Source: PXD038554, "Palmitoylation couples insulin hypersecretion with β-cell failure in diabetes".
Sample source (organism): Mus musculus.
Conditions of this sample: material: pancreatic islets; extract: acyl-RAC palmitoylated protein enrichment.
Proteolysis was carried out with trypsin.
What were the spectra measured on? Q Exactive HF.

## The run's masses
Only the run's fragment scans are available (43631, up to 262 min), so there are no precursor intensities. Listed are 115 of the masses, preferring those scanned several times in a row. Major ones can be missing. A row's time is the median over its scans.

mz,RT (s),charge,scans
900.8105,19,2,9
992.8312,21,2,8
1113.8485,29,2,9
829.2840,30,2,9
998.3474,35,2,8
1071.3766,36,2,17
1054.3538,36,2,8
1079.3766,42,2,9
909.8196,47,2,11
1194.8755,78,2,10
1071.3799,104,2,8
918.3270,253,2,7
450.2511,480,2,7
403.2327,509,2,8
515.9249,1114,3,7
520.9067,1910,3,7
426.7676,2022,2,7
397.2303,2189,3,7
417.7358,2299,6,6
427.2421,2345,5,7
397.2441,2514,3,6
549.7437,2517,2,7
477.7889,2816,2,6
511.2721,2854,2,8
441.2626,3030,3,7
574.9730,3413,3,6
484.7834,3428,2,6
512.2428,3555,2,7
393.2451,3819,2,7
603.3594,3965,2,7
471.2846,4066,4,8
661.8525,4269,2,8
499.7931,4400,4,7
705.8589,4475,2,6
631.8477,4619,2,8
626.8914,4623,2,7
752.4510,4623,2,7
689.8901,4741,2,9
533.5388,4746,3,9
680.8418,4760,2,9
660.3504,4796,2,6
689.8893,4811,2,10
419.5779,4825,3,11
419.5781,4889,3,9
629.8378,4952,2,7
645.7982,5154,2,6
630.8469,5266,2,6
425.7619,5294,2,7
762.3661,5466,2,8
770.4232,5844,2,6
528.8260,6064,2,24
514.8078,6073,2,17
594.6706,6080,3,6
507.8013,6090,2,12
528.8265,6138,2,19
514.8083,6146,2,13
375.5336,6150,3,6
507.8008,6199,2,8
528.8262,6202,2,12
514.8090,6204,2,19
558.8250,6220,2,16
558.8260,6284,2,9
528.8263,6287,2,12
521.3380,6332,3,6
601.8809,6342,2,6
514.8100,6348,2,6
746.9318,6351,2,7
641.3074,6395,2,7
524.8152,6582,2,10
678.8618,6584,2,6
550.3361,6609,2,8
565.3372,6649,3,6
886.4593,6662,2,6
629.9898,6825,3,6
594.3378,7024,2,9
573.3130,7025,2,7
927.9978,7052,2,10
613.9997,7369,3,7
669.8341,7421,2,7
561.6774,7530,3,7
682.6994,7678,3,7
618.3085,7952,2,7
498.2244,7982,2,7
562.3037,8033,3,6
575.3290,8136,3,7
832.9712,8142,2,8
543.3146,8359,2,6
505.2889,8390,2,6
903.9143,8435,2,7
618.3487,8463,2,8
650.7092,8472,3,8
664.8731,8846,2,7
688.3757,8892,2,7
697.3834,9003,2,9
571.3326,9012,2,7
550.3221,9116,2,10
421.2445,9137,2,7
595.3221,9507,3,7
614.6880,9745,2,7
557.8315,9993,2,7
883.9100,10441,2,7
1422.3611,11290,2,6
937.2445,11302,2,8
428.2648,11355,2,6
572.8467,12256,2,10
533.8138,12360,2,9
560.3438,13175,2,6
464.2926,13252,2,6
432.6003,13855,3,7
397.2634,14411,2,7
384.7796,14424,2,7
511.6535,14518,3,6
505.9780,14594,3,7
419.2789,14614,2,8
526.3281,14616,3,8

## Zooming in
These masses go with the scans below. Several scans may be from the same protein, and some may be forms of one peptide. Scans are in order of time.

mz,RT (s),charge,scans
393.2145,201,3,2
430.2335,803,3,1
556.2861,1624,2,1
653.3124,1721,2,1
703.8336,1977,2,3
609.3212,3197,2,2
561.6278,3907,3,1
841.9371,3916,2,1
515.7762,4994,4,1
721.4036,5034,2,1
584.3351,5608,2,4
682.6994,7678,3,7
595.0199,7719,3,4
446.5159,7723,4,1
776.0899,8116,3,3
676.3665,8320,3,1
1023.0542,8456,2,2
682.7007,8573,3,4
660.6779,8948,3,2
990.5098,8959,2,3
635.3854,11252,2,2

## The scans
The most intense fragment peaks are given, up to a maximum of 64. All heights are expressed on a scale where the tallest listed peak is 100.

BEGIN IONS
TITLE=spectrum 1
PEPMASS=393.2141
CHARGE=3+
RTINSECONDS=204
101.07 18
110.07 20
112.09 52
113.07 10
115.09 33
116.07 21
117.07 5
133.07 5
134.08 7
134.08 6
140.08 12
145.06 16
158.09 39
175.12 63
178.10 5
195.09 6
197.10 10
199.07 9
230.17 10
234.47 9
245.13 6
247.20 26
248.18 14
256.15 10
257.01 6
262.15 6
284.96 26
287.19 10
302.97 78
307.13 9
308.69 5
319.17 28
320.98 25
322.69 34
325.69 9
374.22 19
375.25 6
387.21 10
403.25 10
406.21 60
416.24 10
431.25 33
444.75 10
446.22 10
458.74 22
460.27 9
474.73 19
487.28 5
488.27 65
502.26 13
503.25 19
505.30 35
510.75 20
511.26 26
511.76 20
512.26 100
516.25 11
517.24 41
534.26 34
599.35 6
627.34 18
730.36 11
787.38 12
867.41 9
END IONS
Assignment: [TMT6plex]-GSGGRQSGSR (99%)
Peak annotations: 101.07 (imm Q) | 112.09 (imm R-NH3) | 117.07 (int(SG-CO)) | 145.06 (int(SG)) | 158.09 (y1-NH3+) | 175.12 (y1+) | 230.17 (tag ion) | 245.13 (y2-NH3+) | 262.15 (y2+) | 287.19 (b1+) | 319.17 (y3+) | 322.69 (b5++) | 374.22 (b2+) | 387.21 (precursor-H2O+++) | 403.25 (a3+) | 406.21 (y4+) | 431.25 (b3+) | 446.22 (y9++) | 458.74 (b8++) | 460.27 (a4+) | 488.27 (b4+) | 502.26 (b9++) | 516.25 (y5-H2O+) | 517.24 (y5-NH3+) | 534.26 (y5+) | 627.34 (b5-NH3+) | 730.36 (y7-NH3+) | 787.38 (y8-NH3+)

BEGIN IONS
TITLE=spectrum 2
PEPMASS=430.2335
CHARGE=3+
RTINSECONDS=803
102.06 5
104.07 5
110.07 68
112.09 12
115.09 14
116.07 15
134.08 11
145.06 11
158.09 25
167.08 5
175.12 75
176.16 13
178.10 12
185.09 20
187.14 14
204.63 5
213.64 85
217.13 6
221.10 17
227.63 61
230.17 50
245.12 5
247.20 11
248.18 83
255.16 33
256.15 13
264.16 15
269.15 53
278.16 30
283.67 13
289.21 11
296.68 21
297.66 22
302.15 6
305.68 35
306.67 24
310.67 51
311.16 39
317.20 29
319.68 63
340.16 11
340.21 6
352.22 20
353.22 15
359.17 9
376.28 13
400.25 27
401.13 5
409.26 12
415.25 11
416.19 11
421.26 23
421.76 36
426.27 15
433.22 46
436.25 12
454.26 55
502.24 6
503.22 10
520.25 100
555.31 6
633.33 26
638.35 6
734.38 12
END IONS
Assignment: [TMT6plex]-SHTTISGGGSR (99%)
Peak annotations: 110.07 (imm H) | 112.09 (imm R-NH3) | 145.06 (int(SG)) | 158.09 (y1-NH3+) | 175.12 (y1+) | 227.63 (b2++) | 230.17 (tag ion) | 245.12 (y2-NH3+) | 269.15 (b3-H2O++) | 278.16 (b3++) | 289.21 (a1+) | 302.15 (y3-NH3+) | 317.20 (b1+) | 319.68 (b4-H2O++) | 340.16 (int(HTT)) | 359.17 (y4-NH3+) | 416.19 (y5-NH3+) | 426.27 (a2+) | 433.22 (y5+) | 436.25 (b2-H2O+) | 454.26 (b2+) | 502.24 (y6-H2O+) | 503.22 (y6-NH3+) | 520.25 (y6+) | 555.31 (b3+) | 633.33 (y7+) | 638.35 (b4-H2O+) | 734.38 (y8+)

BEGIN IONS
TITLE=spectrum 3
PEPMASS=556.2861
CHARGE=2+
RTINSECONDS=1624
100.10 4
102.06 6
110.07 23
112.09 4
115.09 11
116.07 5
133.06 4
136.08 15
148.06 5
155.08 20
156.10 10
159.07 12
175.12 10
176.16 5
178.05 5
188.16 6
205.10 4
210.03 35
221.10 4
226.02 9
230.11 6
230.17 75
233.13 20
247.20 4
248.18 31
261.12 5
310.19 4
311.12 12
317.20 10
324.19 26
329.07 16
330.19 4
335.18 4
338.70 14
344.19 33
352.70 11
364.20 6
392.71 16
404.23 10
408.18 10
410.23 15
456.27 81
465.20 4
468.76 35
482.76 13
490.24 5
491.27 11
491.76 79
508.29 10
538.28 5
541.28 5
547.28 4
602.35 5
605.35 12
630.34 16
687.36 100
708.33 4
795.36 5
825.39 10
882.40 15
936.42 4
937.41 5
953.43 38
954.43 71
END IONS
Assignment: [TMT6plex]-SSSRGPYE (99%)
Peak annotations: 102.06 (imm E) | 112.09 (imm R-NH3) | 136.08 (imm Y) | 148.06 (y1+) | 230.17 (tag ion) | 311.12 (y2+) | 317.20 (b1+) | 324.19 (b4++) | 344.19 (b5-NH3++) | 352.70 (b5++) | 392.71 (b6-NH3++) | 404.23 (b2+) | 408.18 (y3+) | 465.20 (y4+) | 482.76 (b7++) | 491.27 (b3+) | 547.28 (precursor-H2O++) | 630.34 (b4-NH3+) | 687.36 (b5-NH3+) | 708.33 (y6+) | 795.36 (y7+)

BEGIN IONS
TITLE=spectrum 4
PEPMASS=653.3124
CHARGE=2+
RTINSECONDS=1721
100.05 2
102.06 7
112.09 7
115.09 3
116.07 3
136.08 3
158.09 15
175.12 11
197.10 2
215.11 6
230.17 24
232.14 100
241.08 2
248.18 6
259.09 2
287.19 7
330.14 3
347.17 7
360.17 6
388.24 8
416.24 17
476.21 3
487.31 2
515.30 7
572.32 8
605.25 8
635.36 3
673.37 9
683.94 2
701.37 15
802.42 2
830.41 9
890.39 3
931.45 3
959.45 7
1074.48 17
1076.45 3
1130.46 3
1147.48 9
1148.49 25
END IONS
Assignment: [TMT6plex]-GEVGEEEDGR (99%)
Peak annotations: 102.06 (imm E) | 112.09 (imm R-NH3) | 158.09 (y1-NH3+) | 175.12 (y1+) | 215.11 (y2-NH3+) | 230.17 (tag ion) | 232.14 (y2+) | 241.08 (int(EE-H2O)) | 259.09 (int(EE)) | 287.19 (b1+) | 330.14 (y3-NH3+) | 347.17 (y3+) | 388.24 (a2+) | 416.24 (b2+) | 476.21 (y4+) | 487.31 (a3+) | 515.30 (b3+) | 572.32 (b4+) | 605.25 (y5+) | 673.37 (a5+) | 701.37 (b5+) | 802.42 (a6+) | 830.41 (b6+) | 890.39 (y8+) | 959.45 (b7+) | 1074.48 (b8+)

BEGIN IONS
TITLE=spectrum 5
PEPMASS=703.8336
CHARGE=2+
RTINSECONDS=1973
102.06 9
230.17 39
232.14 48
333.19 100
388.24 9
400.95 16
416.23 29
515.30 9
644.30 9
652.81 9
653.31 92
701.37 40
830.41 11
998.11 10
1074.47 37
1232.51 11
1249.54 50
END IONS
Relative to scan 4, the neutral mass is about 101.04 Da heavier. Recurring here: that scan's b2+, b3+, b5+, b6+ and b8+. Shifted by that mass: scan 4's y2+ to 333.19 (y3+ here).
Assignment: [TMT6plex]-GEVGEEEDGRT (99%)
Peak annotations: 102.06 (y1-H2O+) | 230.17 (tag ion) | 333.19 (y3+) | 388.24 (a2+) | 416.23 (b2+) | 515.30 (b3+) | 644.30 (b10++) | 701.37 (b5+) | 830.41 (b6+) | 1074.47 (b8+)

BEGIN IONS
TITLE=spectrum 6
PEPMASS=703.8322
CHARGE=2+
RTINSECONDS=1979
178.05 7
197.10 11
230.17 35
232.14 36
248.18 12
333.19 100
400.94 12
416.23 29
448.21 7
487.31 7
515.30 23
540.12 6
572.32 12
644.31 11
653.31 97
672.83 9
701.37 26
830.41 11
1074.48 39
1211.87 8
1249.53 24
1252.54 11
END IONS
The same precursor as scan 5 and at about the same time. Recurring here: scan 5's b2+, b3+, b5+, b6+, b8+, b10++ and y3+.
Assignment: [TMT6plex]-GEVGEEEDGRT (99%)
Peak annotations: 230.17 (tag ion) | 333.19 (y3+) | 416.23 (b2+) | 448.21 (y4+) | 487.31 (a3+) | 515.30 (b3+) | 572.32 (b4+) | 644.31 (b10++) | 701.37 (b5+) | 830.41 (b6+) | 1074.48 (b8+)

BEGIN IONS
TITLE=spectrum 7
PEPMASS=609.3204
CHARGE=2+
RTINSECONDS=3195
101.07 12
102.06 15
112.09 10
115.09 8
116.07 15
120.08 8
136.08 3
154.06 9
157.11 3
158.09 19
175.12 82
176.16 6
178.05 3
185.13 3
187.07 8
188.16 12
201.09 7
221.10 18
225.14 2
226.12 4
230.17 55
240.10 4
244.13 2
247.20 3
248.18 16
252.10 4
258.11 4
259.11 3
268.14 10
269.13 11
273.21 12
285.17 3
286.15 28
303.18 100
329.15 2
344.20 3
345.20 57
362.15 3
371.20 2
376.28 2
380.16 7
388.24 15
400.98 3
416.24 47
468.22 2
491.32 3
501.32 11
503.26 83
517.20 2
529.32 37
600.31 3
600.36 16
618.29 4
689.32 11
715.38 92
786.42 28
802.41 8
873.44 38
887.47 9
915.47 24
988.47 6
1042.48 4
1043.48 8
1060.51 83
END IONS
Assignment: [TMT6plex]-DAIADAEQR (99%)
Peak annotations: 101.07 (imm Q) | 102.06 (imm E) | 112.09 (imm R-NH3) | 157.11 (y1-H2O+) | 158.09 (y1-NH3+) | 175.12 (y1+) | 185.13 (int(AI)) | 187.07 (int(AD)) | 201.09 (int(AE)) | 230.17 (tag ion) | 240.10 (int(EQ-H2O)) | 258.11 (int(EQ)) | 285.17 (y2-H2O+) | 286.15 (y2-NH3+) | 303.18 (y2+) | 329.15 (int(AEQ)) | 345.20 (b1+) | 371.20 (int(AIAD)) | 388.24 (a2+) | 416.24 (b2+) | 501.32 (a3+) | 503.26 (y4+) | 529.32 (b3+) | 600.31 (precursor-H2O++) | 600.36 (b4+) | 618.29 (y5+) | 689.32 (y6+) | 715.38 (b5+) | 786.42 (b6+) | 802.41 (y7+) | 873.44 (y8+) | 887.47 (a7+) | 915.47 (b7+)

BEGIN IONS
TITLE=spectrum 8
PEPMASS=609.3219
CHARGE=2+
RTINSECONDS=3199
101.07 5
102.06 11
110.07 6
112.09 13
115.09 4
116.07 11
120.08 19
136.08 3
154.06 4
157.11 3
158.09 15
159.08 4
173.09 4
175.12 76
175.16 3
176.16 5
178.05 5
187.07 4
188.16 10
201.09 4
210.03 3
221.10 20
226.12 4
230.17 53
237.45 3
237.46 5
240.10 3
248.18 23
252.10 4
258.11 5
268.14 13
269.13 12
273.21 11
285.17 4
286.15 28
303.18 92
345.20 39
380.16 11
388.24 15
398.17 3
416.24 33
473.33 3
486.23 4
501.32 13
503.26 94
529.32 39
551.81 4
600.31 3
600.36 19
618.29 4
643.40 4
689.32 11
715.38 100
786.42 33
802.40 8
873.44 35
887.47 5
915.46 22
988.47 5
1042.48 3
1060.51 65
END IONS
The same precursor as scan 7 and at about the same time. Shared peaks include scan 7's b7+, y1+, y2+, y4+, y5+, y6+, y7+ and y8+.
Assignment: [TMT6plex]-DAIADAEQR (99%)
Peak annotations: 101.07 (imm Q) | 102.06 (imm E) | 112.09 (imm R-NH3) | 157.11 (y1-H2O+) | 158.09 (y1-NH3+) | 159.08 (int(AD-CO)) | 173.09 (int(AE-CO)) | 175.12 (y1+) | 187.07 (int(AD)) | 201.09 (int(AE)) | 230.17 (tag ion) | 240.10 (int(EQ-H2O)) | 258.11 (int(EQ)) | 285.17 (y2-H2O+) | 286.15 (y2-NH3+) | 303.18 (y2+) | 345.20 (b1+) | 388.24 (a2+) | 416.24 (b2+) | 486.23 (y4-NH3+) | 501.32 (a3+) | 503.26 (y4+) | 529.32 (b3+) | 600.31 (precursor-H2O++) | 600.36 (b4+) | 618.29 (y5+) | 689.32 (y6+) | 715.38 (b5+) | 786.42 (b6+) | 802.40 (y7+) | 873.44 (y8+) | 887.47 (a7+) | 915.46 (b7+)

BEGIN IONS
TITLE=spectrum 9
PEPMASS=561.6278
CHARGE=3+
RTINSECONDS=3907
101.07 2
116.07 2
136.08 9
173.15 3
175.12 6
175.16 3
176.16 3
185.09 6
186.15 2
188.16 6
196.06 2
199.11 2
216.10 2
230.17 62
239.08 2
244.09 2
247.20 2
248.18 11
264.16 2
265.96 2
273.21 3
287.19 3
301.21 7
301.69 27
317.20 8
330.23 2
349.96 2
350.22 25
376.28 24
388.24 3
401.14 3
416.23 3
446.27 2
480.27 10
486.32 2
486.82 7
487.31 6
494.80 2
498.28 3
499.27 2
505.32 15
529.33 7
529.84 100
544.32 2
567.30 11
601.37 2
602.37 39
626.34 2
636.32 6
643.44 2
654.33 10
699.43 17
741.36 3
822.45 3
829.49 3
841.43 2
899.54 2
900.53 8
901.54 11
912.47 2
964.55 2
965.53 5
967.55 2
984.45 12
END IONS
Assignment: [TMT6plex]-SYSSSQDPPEK[TMT6plex] (99%)
Peak annotations: 101.07 (imm Q) | 136.08 (imm Y) | 216.10 (int(SQ)) | 230.17 (tag ion) | 244.09 (int(QD)) | 301.69 (y3++) | 317.20 (b1+) | 350.22 (y4++) | 376.28 (y1+) | 480.27 (b2+) | 487.31 (y2-H2O+) | 505.32 (y2+) | 567.30 (b3+) | 602.37 (y3+) | 626.34 (a4+) | 636.32 (b4-H2O+) | 654.33 (b4+) | 699.43 (y4+) | 741.36 (b5+) | 984.45 (b7+)

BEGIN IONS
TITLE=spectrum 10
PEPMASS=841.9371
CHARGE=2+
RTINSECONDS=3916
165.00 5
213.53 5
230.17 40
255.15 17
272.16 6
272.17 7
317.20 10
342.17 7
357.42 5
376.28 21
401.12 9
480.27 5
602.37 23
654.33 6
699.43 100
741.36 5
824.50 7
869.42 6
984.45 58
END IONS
Same neutral mass as scan 9, in a different charge state and at about the same time. Shared peaks include scan 9's b1+, b2+, b4+, b5+, b7+, y1+, y3+ and y4+.
Assignment: [TMT6plex]-SYSSSQDPPEK[TMT6plex] (99%)
Peak annotations: 230.17 (tag ion) | 317.20 (b1+) | 376.28 (y1+) | 480.27 (b2+) | 602.37 (y3+) | 654.33 (b4+) | 699.43 (y4+) | 741.36 (b5+) | 869.42 (b6+) | 984.45 (b7+)

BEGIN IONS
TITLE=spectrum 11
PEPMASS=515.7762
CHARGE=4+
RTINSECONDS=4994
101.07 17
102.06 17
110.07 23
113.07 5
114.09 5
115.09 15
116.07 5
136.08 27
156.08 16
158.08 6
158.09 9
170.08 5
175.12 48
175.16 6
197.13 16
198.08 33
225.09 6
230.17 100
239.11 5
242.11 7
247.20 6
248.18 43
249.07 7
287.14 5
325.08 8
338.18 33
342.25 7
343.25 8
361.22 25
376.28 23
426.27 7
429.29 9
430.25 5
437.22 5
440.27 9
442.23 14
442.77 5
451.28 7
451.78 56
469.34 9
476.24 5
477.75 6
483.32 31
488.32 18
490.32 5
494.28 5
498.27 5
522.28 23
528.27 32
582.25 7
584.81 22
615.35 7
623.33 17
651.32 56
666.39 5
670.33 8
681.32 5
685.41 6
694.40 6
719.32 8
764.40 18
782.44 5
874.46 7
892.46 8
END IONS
Assignment: [TMT6plex]-YEELQITAGRHGDSVR (99%)
Peak annotations: 101.07 (imm Q) | 102.06 (imm E) | 110.07 (imm H) | 136.08 (imm Y) | 158.09 (y1-NH3+) | 175.12 (y1+) | 230.17 (tag ion) | 361.22 (y3+) | 442.23 (y8++) | 477.75 (y9++) | 494.28 (a2+) | 522.28 (b2+) | 528.27 (y10++) | 584.81 (y11++) | 623.33 (a3+) | 651.32 (b3+) | 670.33 (y6+) | 764.40 (b4+) | 892.46 (b5+)

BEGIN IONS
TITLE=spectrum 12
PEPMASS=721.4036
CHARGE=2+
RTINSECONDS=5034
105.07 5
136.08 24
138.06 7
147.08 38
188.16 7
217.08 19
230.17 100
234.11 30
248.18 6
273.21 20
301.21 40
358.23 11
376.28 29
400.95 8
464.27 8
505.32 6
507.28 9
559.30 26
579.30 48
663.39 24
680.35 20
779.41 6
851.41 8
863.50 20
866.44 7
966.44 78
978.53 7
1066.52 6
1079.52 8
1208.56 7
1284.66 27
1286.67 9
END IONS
Assignment: [TMT6plex]-AYDTVSAEK[TMT6plex] (99%)
Peak annotations: 136.08 (imm Y) | 230.17 (tag ion) | 273.21 (a1+) | 301.21 (b1+) | 376.28 (y1+) | 464.27 (b2+) | 505.32 (y2+) | 579.30 (b3+) | 663.39 (y4+) | 680.35 (b4+) | 779.41 (b5+) | 863.50 (y6+) | 866.44 (b6+) | 978.53 (y7+) | 1066.52 (b8+)

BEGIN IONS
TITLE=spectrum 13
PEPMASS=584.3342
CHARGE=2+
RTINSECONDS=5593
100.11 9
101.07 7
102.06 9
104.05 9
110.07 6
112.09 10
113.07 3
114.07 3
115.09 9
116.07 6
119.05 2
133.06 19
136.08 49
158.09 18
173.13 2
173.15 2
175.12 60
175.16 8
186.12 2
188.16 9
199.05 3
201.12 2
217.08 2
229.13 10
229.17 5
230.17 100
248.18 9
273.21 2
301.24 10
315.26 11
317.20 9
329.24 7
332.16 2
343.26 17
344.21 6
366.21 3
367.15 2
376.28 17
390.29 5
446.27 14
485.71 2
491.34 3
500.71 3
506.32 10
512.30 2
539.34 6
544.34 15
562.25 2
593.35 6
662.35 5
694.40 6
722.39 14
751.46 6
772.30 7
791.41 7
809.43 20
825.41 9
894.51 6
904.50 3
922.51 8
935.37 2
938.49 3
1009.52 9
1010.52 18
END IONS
Assignment: [TMT6plex]-LYSESLAR (99%)
Peak annotations: 102.06 (imm E) | 112.09 (imm R-NH3) | 136.08 (imm Y) | 158.09 (y1-NH3+) | 175.12 (y1+) | 229.13 (y2-NH3+) | 230.17 (tag ion) | 315.26 (a1+) | 343.26 (b1+) | 446.27 (y4+) | 506.32 (b2+) | 593.35 (b3+) | 662.35 (y6+) | 694.40 (a4+) | 722.39 (b4+) | 791.41 (b5-H2O+) | 809.43 (b5+) | 825.41 (y7+) | 904.50 (b6-H2O+) | 922.51 (b6+)

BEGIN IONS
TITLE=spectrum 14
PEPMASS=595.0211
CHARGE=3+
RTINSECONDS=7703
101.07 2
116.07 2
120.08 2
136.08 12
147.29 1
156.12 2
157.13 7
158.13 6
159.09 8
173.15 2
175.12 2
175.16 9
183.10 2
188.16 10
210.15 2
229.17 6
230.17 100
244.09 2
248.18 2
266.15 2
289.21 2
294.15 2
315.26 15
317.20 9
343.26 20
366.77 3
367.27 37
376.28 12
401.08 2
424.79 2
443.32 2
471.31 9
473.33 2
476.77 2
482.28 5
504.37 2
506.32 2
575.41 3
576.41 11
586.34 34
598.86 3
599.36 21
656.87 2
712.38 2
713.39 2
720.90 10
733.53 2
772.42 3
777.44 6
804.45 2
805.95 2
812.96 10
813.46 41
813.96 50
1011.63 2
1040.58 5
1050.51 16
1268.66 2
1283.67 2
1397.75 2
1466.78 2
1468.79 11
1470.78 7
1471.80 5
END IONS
Assignment: [TMT6plex]-IQDWYDK[TMT6plex]K[TMT6plex] (99%)
Peak annotations: 101.07 (imm Q) | 136.08 (imm Y) | 159.09 (imm W) | 230.17 (tag ion) | 315.26 (a1+) | 343.26 (b1+) | 367.27 (y2++) | 376.28 (y1+) | 424.79 (y3++) | 443.32 (a2+) | 471.31 (b2+) | 506.32 (y4++) | 586.34 (b3+) | 599.36 (y5++) | 656.87 (y6++) | 712.38 (y7-NH3++) | 720.90 (y7++) | 733.53 (y2+) | 772.42 (b4+) | 1011.63 (y4+) | 1050.51 (b6+)

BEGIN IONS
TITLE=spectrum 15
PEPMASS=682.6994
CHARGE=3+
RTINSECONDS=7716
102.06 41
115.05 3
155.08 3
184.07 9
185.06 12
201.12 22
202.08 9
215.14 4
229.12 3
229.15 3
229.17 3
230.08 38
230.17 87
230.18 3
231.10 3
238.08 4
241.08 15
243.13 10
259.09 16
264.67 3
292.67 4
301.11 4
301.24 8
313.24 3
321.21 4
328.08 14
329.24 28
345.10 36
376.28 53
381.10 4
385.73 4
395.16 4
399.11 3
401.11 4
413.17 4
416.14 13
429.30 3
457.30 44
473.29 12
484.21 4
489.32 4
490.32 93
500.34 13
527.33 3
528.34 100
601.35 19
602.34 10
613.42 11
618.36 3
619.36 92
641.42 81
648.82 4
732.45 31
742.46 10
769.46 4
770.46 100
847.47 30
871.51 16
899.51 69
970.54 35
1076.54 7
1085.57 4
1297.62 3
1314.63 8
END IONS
Assignment: [TMT6plex]-VQALEEAN[Deamidated]NDLENK[TMT6plex] (75%); [TMT6plex]-VQALEEANN[Deamidated]DLENK[TMT6plex] (25%)
Peak annotations for the first candidate: 102.06 (imm E) | 201.12 (int(DL-CO)) | 202.08 (int(N[Deamidated]N-CO)) | 215.14 (int(LE-CO)) | 229.12 (int(DL)) | 230.08 (int(N[Deamidated]N)) | 230.17 (tag ion) | 231.10 (int(EE-CO)) | 241.08 (int(EE-H2O)) | 243.13 (int(LE)) | 259.09 (int(EE)) | 301.11 (int(AN[Deamidated]N)) | 301.24 (a1+) | 329.24 (b1+) | 345.10 (int(N[Deamidated]ND)) | 376.28 (y1+) | 416.14 (int(AN[Deamidated]ND)) | 429.30 (a2+) | 457.30 (b2+) | 473.29 (y2-NH3+) | 490.32 (y2+) | 500.34 (a3+) | 528.34 (b3+) | 601.35 (y3-H2O+) | 602.34 (y3-NH3+) | 613.42 (a4+) | 619.36 (y3+) | 641.42 (b4+) | 732.45 (y4+) | 742.46 (a5+) | 770.46 (b5+) | 847.47 (y5+) | 871.51 (a6+) | 899.51 (b6+) | 970.54 (b7+) | 1076.54 (y7+) | 1085.57 (b8+) | 1297.62 (b10-NH3+)

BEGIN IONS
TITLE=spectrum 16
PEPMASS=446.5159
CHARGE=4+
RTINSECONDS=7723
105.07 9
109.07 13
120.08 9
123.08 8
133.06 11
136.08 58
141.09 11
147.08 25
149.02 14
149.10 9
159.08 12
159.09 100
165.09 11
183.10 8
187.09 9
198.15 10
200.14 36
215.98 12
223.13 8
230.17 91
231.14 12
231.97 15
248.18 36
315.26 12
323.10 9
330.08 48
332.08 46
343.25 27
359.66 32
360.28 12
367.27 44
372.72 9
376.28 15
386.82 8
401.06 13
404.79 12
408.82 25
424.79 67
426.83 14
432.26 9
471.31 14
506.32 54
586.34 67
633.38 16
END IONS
The same neutral mass as scan 14, at another charge and at about the same time. Shared peaks include that scan's b1+, b2+, b3+, y1+, y2++, y3++ and y4++.
Assignment: [TMT6plex]-IQDWYDK[TMT6plex]K[TMT6plex] (99%)
Peak annotations: 136.08 (imm Y) | 159.09 (imm W) | 230.17 (tag ion) | 315.26 (a1+) | 343.25 (b1+) | 367.27 (y2++) | 376.28 (y1+) | 424.79 (y3++) | 471.31 (b2+) | 506.32 (y4++) | 586.34 (b3+)

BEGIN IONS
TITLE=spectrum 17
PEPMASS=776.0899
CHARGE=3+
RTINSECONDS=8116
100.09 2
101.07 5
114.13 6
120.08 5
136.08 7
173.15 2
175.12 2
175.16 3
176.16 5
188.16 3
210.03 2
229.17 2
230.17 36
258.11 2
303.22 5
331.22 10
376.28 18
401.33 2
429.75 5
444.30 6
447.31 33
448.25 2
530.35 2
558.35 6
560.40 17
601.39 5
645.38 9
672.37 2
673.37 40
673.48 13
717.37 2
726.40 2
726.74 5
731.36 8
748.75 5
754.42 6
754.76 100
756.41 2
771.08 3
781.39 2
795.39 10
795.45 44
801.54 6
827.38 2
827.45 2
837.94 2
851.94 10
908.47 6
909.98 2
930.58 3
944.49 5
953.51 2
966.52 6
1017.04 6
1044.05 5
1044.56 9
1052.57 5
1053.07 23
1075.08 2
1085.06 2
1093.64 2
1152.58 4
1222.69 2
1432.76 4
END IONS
Assignment: [TMT6plex]-TLNDM[Oxidation]RQEYEQLIAK[TMT6plex] (99%)
Peak annotations: 101.07 (imm Q) | 136.08 (imm Y) | 230.17 (tag ion) | 303.22 (a1+) | 331.22 (b1+) | 376.28 (y1+) | 444.30 (b2+) | 447.31 (y2+) | 530.35 (a3+) | 558.35 (b3+) | 560.40 (y3+) | 645.38 (a4+) | 673.37 (b4+) | 673.48 (y4+) | 754.76 (precursor-CH4SO+++) | 756.41 (b5-CH4SO+) | 795.45 (y11-CH4SO++) | 801.54 (y5+) | 827.38 (b11++) | 827.45 (y11++) | 930.58 (y6+) | 1093.64 (y7+) | 1222.69 (y8+)

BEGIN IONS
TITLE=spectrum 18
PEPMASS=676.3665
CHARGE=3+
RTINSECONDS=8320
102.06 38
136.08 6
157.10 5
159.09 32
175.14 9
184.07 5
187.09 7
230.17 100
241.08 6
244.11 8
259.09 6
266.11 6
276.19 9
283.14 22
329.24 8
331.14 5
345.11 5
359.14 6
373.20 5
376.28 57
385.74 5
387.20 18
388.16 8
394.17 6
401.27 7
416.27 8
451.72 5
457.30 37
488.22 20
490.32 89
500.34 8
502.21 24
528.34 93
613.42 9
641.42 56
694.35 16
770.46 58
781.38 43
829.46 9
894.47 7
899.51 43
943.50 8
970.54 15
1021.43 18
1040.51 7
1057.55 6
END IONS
Assignment: [TMT6plex]-VQALEEANND[Dehydrated]LENK[TMT6plex] (65%); [TMT6plex]-VQALEEANNDLE[Dehydrated]NK[TMT6plex] (25%)
Peak annotations for the first candidate: 102.06 (imm E) | 230.17 (tag ion) | 241.08 (int(EE-H2O)) | 259.09 (int(EE)) | 329.24 (b1+) | 376.28 (y1+) | 457.30 (b2+) | 490.32 (y2+) | 500.34 (a3+) | 528.34 (b3+) | 613.42 (a4+) | 641.42 (b4+) | 770.46 (b5+) | 829.46 (y5+) | 899.51 (b6+) | 943.50 (y6+) | 970.54 (b7+) | 1040.51 (y7-NH3+) | 1057.55 (y7+)

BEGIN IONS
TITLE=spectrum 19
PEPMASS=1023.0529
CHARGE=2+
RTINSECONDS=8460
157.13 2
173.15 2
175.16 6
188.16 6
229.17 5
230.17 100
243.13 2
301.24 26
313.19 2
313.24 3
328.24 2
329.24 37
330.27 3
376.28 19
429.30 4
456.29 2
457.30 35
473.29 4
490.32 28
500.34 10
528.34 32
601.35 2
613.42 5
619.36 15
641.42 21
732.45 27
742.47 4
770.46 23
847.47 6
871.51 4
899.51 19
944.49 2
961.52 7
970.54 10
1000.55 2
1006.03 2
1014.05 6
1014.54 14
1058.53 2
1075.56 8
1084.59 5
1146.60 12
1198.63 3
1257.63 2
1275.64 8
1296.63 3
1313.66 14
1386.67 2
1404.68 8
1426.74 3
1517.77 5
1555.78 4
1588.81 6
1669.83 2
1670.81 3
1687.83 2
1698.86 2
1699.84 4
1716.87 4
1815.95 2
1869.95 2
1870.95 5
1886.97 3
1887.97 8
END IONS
Assignment: [TMT6plex]-VQALEEANNDLENK[TMT6plex] (99%)
Peak annotations: 230.17 (tag ion) | 243.13 (int(LE)) | 301.24 (a1+) | 313.19 (int(QAL)) | 329.24 (b1+) | 376.28 (y1+) | 429.30 (a2+) | 457.30 (b2+) | 473.29 (y2-NH3+) | 490.32 (y2+) | 500.34 (a3+) | 528.34 (b3+) | 601.35 (y3-H2O+) | 613.42 (a4+) | 619.36 (y3+) | 641.42 (b4+) | 732.45 (y4+) | 742.47 (a5+) | 770.46 (b5+) | 847.47 (y5+) | 871.51 (a6+) | 899.51 (b6+) | 944.49 (y6-NH3+) | 961.52 (y6+) | 970.54 (b7+) | 1014.05 (precursor-H2O++) | 1014.54 (precursor-NH3++) | 1058.53 (y7-NH3+) | 1075.56 (y7+) | 1084.59 (b8+) | 1146.60 (y8+) | 1198.63 (b9+) | 1257.63 (y9-H2O+) | 1275.64 (y9+) | 1296.63 (b10-NH3+) | 1313.66 (b10+) | 1386.67 (y10-H2O+) | 1404.68 (y10+) | 1426.74 (b11+) | 1517.77 (y11+) | 1555.78 (b12+) | 1588.81 (y12+) | 1669.83 (b13+) | 1698.86 (y13-H2O+) | 1699.84 (y13-NH3+) | 1716.87 (y13+)

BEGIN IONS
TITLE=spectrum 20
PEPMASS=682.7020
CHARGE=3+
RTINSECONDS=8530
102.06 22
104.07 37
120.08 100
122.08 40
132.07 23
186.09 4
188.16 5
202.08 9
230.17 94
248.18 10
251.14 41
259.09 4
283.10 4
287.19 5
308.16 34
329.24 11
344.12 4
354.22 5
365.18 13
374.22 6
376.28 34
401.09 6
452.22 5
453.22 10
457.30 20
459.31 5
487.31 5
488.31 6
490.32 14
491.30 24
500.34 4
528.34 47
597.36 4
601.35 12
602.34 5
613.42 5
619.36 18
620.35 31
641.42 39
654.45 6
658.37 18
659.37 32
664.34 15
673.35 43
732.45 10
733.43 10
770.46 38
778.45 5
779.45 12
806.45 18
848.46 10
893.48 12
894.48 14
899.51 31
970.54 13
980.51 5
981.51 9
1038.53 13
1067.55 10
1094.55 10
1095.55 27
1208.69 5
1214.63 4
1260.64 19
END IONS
Assignment: [TMT6plex]-VQALEEANNDLENK[TMT6plex] via the M+1 peak (25%); [TMT6plex]-VQALEEANNDLEN[Deamidated]K[TMT6plex] (20%); [TMT6plex]-VQALEEAN[Deamidated]NDLENK[TMT6plex] (15%); [TMT6plex]-VQALEEANN[Deamidated]DLENK[TMT6plex] (15%)
Peak annotations for the first candidate: 102.06 (imm E) | 230.17 (tag ion) | 329.24 (b1+) | 344.12 (int(NND)) | 376.28 (y1+) | 457.30 (b2+) | 490.32 (y2+) | 500.34 (a3+) | 528.34 (b3+) | 601.35 (y3-H2O+) | 613.42 (a4+) | 619.36 (y3+) | 641.42 (b4+) | 732.45 (y4+) | 770.46 (b5+) | 899.51 (b6+) | 970.54 (b7+) | 1067.55 (b8-NH3+)

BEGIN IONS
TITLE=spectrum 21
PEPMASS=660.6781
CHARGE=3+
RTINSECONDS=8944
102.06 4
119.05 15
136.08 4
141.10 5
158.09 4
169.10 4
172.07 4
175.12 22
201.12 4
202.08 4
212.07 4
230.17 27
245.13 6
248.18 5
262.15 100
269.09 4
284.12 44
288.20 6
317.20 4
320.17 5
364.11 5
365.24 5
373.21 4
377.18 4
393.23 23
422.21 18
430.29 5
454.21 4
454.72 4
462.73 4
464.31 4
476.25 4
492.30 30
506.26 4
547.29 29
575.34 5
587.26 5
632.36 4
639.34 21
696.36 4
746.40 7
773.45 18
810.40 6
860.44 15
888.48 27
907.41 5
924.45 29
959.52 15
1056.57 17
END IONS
Assignment: [TMT6plex]-YVM[Oxidation]GNNPADLLAVDSR (99%)
Peak annotations: 136.08 (imm Y) | 141.10 (int(PA-CO)) | 158.09 (y1-NH3+) | 169.10 (int(PA)) | 172.07 (int(GN)) | 175.12 (y1+) | 230.17 (tag ion) | 245.13 (y2-NH3+) | 262.15 (y2+) | 284.12 (int(PAD)) | 365.24 (a1+) | 377.18 (y3+) | 393.23 (b1+) | 464.31 (a2+) | 476.25 (y4+) | 492.30 (b2+) | 547.29 (y5+) | 575.34 (b3-CH4SO+) | 632.36 (b4-CH4SO+) | 639.34 (b3+) | 696.36 (b4+) | 746.40 (b5-CH4SO+) | 773.45 (y7+) | 810.40 (b5+) | 860.44 (b6-CH4SO+) | 888.48 (y8+) | 907.41 (b6-NH3+) | 924.45 (b6+) | 959.52 (y9+) | 1056.57 (y10+)

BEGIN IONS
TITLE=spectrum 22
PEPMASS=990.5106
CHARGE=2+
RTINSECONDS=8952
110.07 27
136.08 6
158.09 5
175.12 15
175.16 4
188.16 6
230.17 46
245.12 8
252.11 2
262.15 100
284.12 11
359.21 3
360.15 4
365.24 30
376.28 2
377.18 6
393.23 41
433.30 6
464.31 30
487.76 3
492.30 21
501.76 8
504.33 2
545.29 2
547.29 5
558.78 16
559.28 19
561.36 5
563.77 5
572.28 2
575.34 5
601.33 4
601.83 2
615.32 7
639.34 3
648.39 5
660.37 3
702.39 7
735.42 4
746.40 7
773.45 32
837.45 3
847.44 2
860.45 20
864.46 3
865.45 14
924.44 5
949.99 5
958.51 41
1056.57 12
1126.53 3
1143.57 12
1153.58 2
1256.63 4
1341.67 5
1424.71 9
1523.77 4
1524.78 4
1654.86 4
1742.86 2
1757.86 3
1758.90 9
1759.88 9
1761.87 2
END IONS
The same neutral mass as scan 21, in a different charge state and at about the same time. Recurring here: that scan's b3+, b6+, y1+, y2+, y3+, y5+, y7+ and y10+.
Assignment: [TMT6plex]-YVM[Oxidation]GNNPADLLAVDSR (99%)
Peak annotations: 136.08 (imm Y) | 158.09 (y1-NH3+) | 175.12 (y1+) | 230.17 (tag ion) | 245.12 (y2-NH3+) | 262.15 (y2+) | 284.12 (int(PAD)) | 360.15 (y3-NH3+) | 365.24 (a1+) | 377.18 (y3+) | 393.23 (b1+) | 464.31 (a2+) | 492.30 (b2+) | 547.29 (y5+) | 575.34 (b3-CH4SO+) | 639.34 (b3+) | 660.37 (y6+) | 746.40 (b5-CH4SO+) | 773.45 (y7+) | 860.45 (b6-CH4SO+) | 924.44 (b6+) | 958.51 (precursor-CH4SO++) | 1056.57 (y10+) | 1143.57 (b9-CH4SO+) | 1153.58 (y11-NH3+) | 1341.67 (y13+) | 1424.71 (y14-CH4SO+) | 1654.86 (b14-CH4SO+)
Probably co-isolated: [TMT6plex]-EIETYHNLLEGGQEDFESSGAGK[TMT6plex], 3+, precursor 990.16. Ions: 376.28 (y1+) | 433.30 (y2+) | 504.33 (y3+) | 561.36 (y4+) | 648.39 (y5+) | 702.39 (b4+) | 735.42 (y6+) | 864.46 (y7+) | 865.45 (b5+)

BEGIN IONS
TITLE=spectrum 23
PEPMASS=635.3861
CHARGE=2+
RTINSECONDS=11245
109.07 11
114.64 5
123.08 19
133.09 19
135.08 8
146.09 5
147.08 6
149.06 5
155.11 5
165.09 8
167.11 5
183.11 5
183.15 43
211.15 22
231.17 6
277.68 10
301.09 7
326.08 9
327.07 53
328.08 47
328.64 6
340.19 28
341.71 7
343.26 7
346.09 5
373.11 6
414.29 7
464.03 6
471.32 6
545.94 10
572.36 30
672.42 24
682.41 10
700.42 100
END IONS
Assignment: [TMT6plex]-LAGTQPLEVL (99%)
Peak annotations: 231.17 (y2+) | 340.19 (int(PLE)) | 343.26 (b1+) | 414.29 (b2+) | 471.32 (b3+) | 572.36 (b4+) | 672.42 (a5+) | 682.41 (b5-H2O+) | 700.42 (b5+)

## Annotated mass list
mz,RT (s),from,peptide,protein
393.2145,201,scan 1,[TMT6plex]-GSGGRQSGSR,-
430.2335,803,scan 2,[TMT6plex]-SHTTISGGGSR,-
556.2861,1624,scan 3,[TMT6plex]-SSSRGPYE,-
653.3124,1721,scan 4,[TMT6plex]-GEVGEEEDGR,Cckar
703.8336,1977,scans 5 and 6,[TMT6plex]-GEVGEEEDGRT,Cckar
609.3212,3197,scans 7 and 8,[TMT6plex]-DAIADAEQR,-
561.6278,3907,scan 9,[TMT6plex]-SYSSSQDPPEK[TMT6plex],Uba1 (or a close relative)
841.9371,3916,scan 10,[TMT6plex]-SYSSSQDPPEK[TMT6plex],Uba1 (or a close relative)
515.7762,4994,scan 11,[TMT6plex]-YEELQITAGRHGDSVR,-
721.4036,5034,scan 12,[TMT6plex]-AYDTVSAEK[TMT6plex],Cckar
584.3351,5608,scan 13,[TMT6plex]-LYSESLAR,Gdi1 (or a close relative)
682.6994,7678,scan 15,[TMT6plex]-VQALEEAN[Deamidated]NDLENK[TMT6plex] (site uncertain),-
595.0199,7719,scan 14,[TMT6plex]-IQDWYDK[TMT6plex]K[TMT6plex],-
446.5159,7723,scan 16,[TMT6plex]-IQDWYDK[TMT6plex]K[TMT6plex],-
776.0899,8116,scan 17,[TMT6plex]-TLNDM[Oxidation]RQEYEQLIAK[TMT6plex],-
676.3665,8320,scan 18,[TMT6plex]-VQALEEANND[Dehydrated]LENK[TMT6plex] (site uncertain),-
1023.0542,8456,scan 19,[TMT6plex]-VQALEEANNDLENK[TMT6plex],-
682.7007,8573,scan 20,[TMT6plex]-VQALEEANNDLENK[TMT6plex] via the M+1 peak (only a guess),-
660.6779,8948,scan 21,[TMT6plex]-YVM[Oxidation]GNNPADLLAVDSR,-
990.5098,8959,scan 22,[TMT6plex]-YVM[Oxidation]GNNPADLLAVDSR,-
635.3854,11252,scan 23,[TMT6plex]-LAGTQPLEVL,Uba1 (or a close relative)

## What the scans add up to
- Scans 4, 5, 6 and 12: 3 peptides of Cholecystokinin receptor type A (Cckar, O08786). These scans cover residues 345-353 and 406-416 of its 436 residues.
- Scans 9, 10 and 23: 2 peptides of Ubiquitin-like modifier-activating enzyme 1 (Uba1, Q02053). These scans cover residues 617-627 and 679-688 of its 1058 residues. Each could also come from a close relative.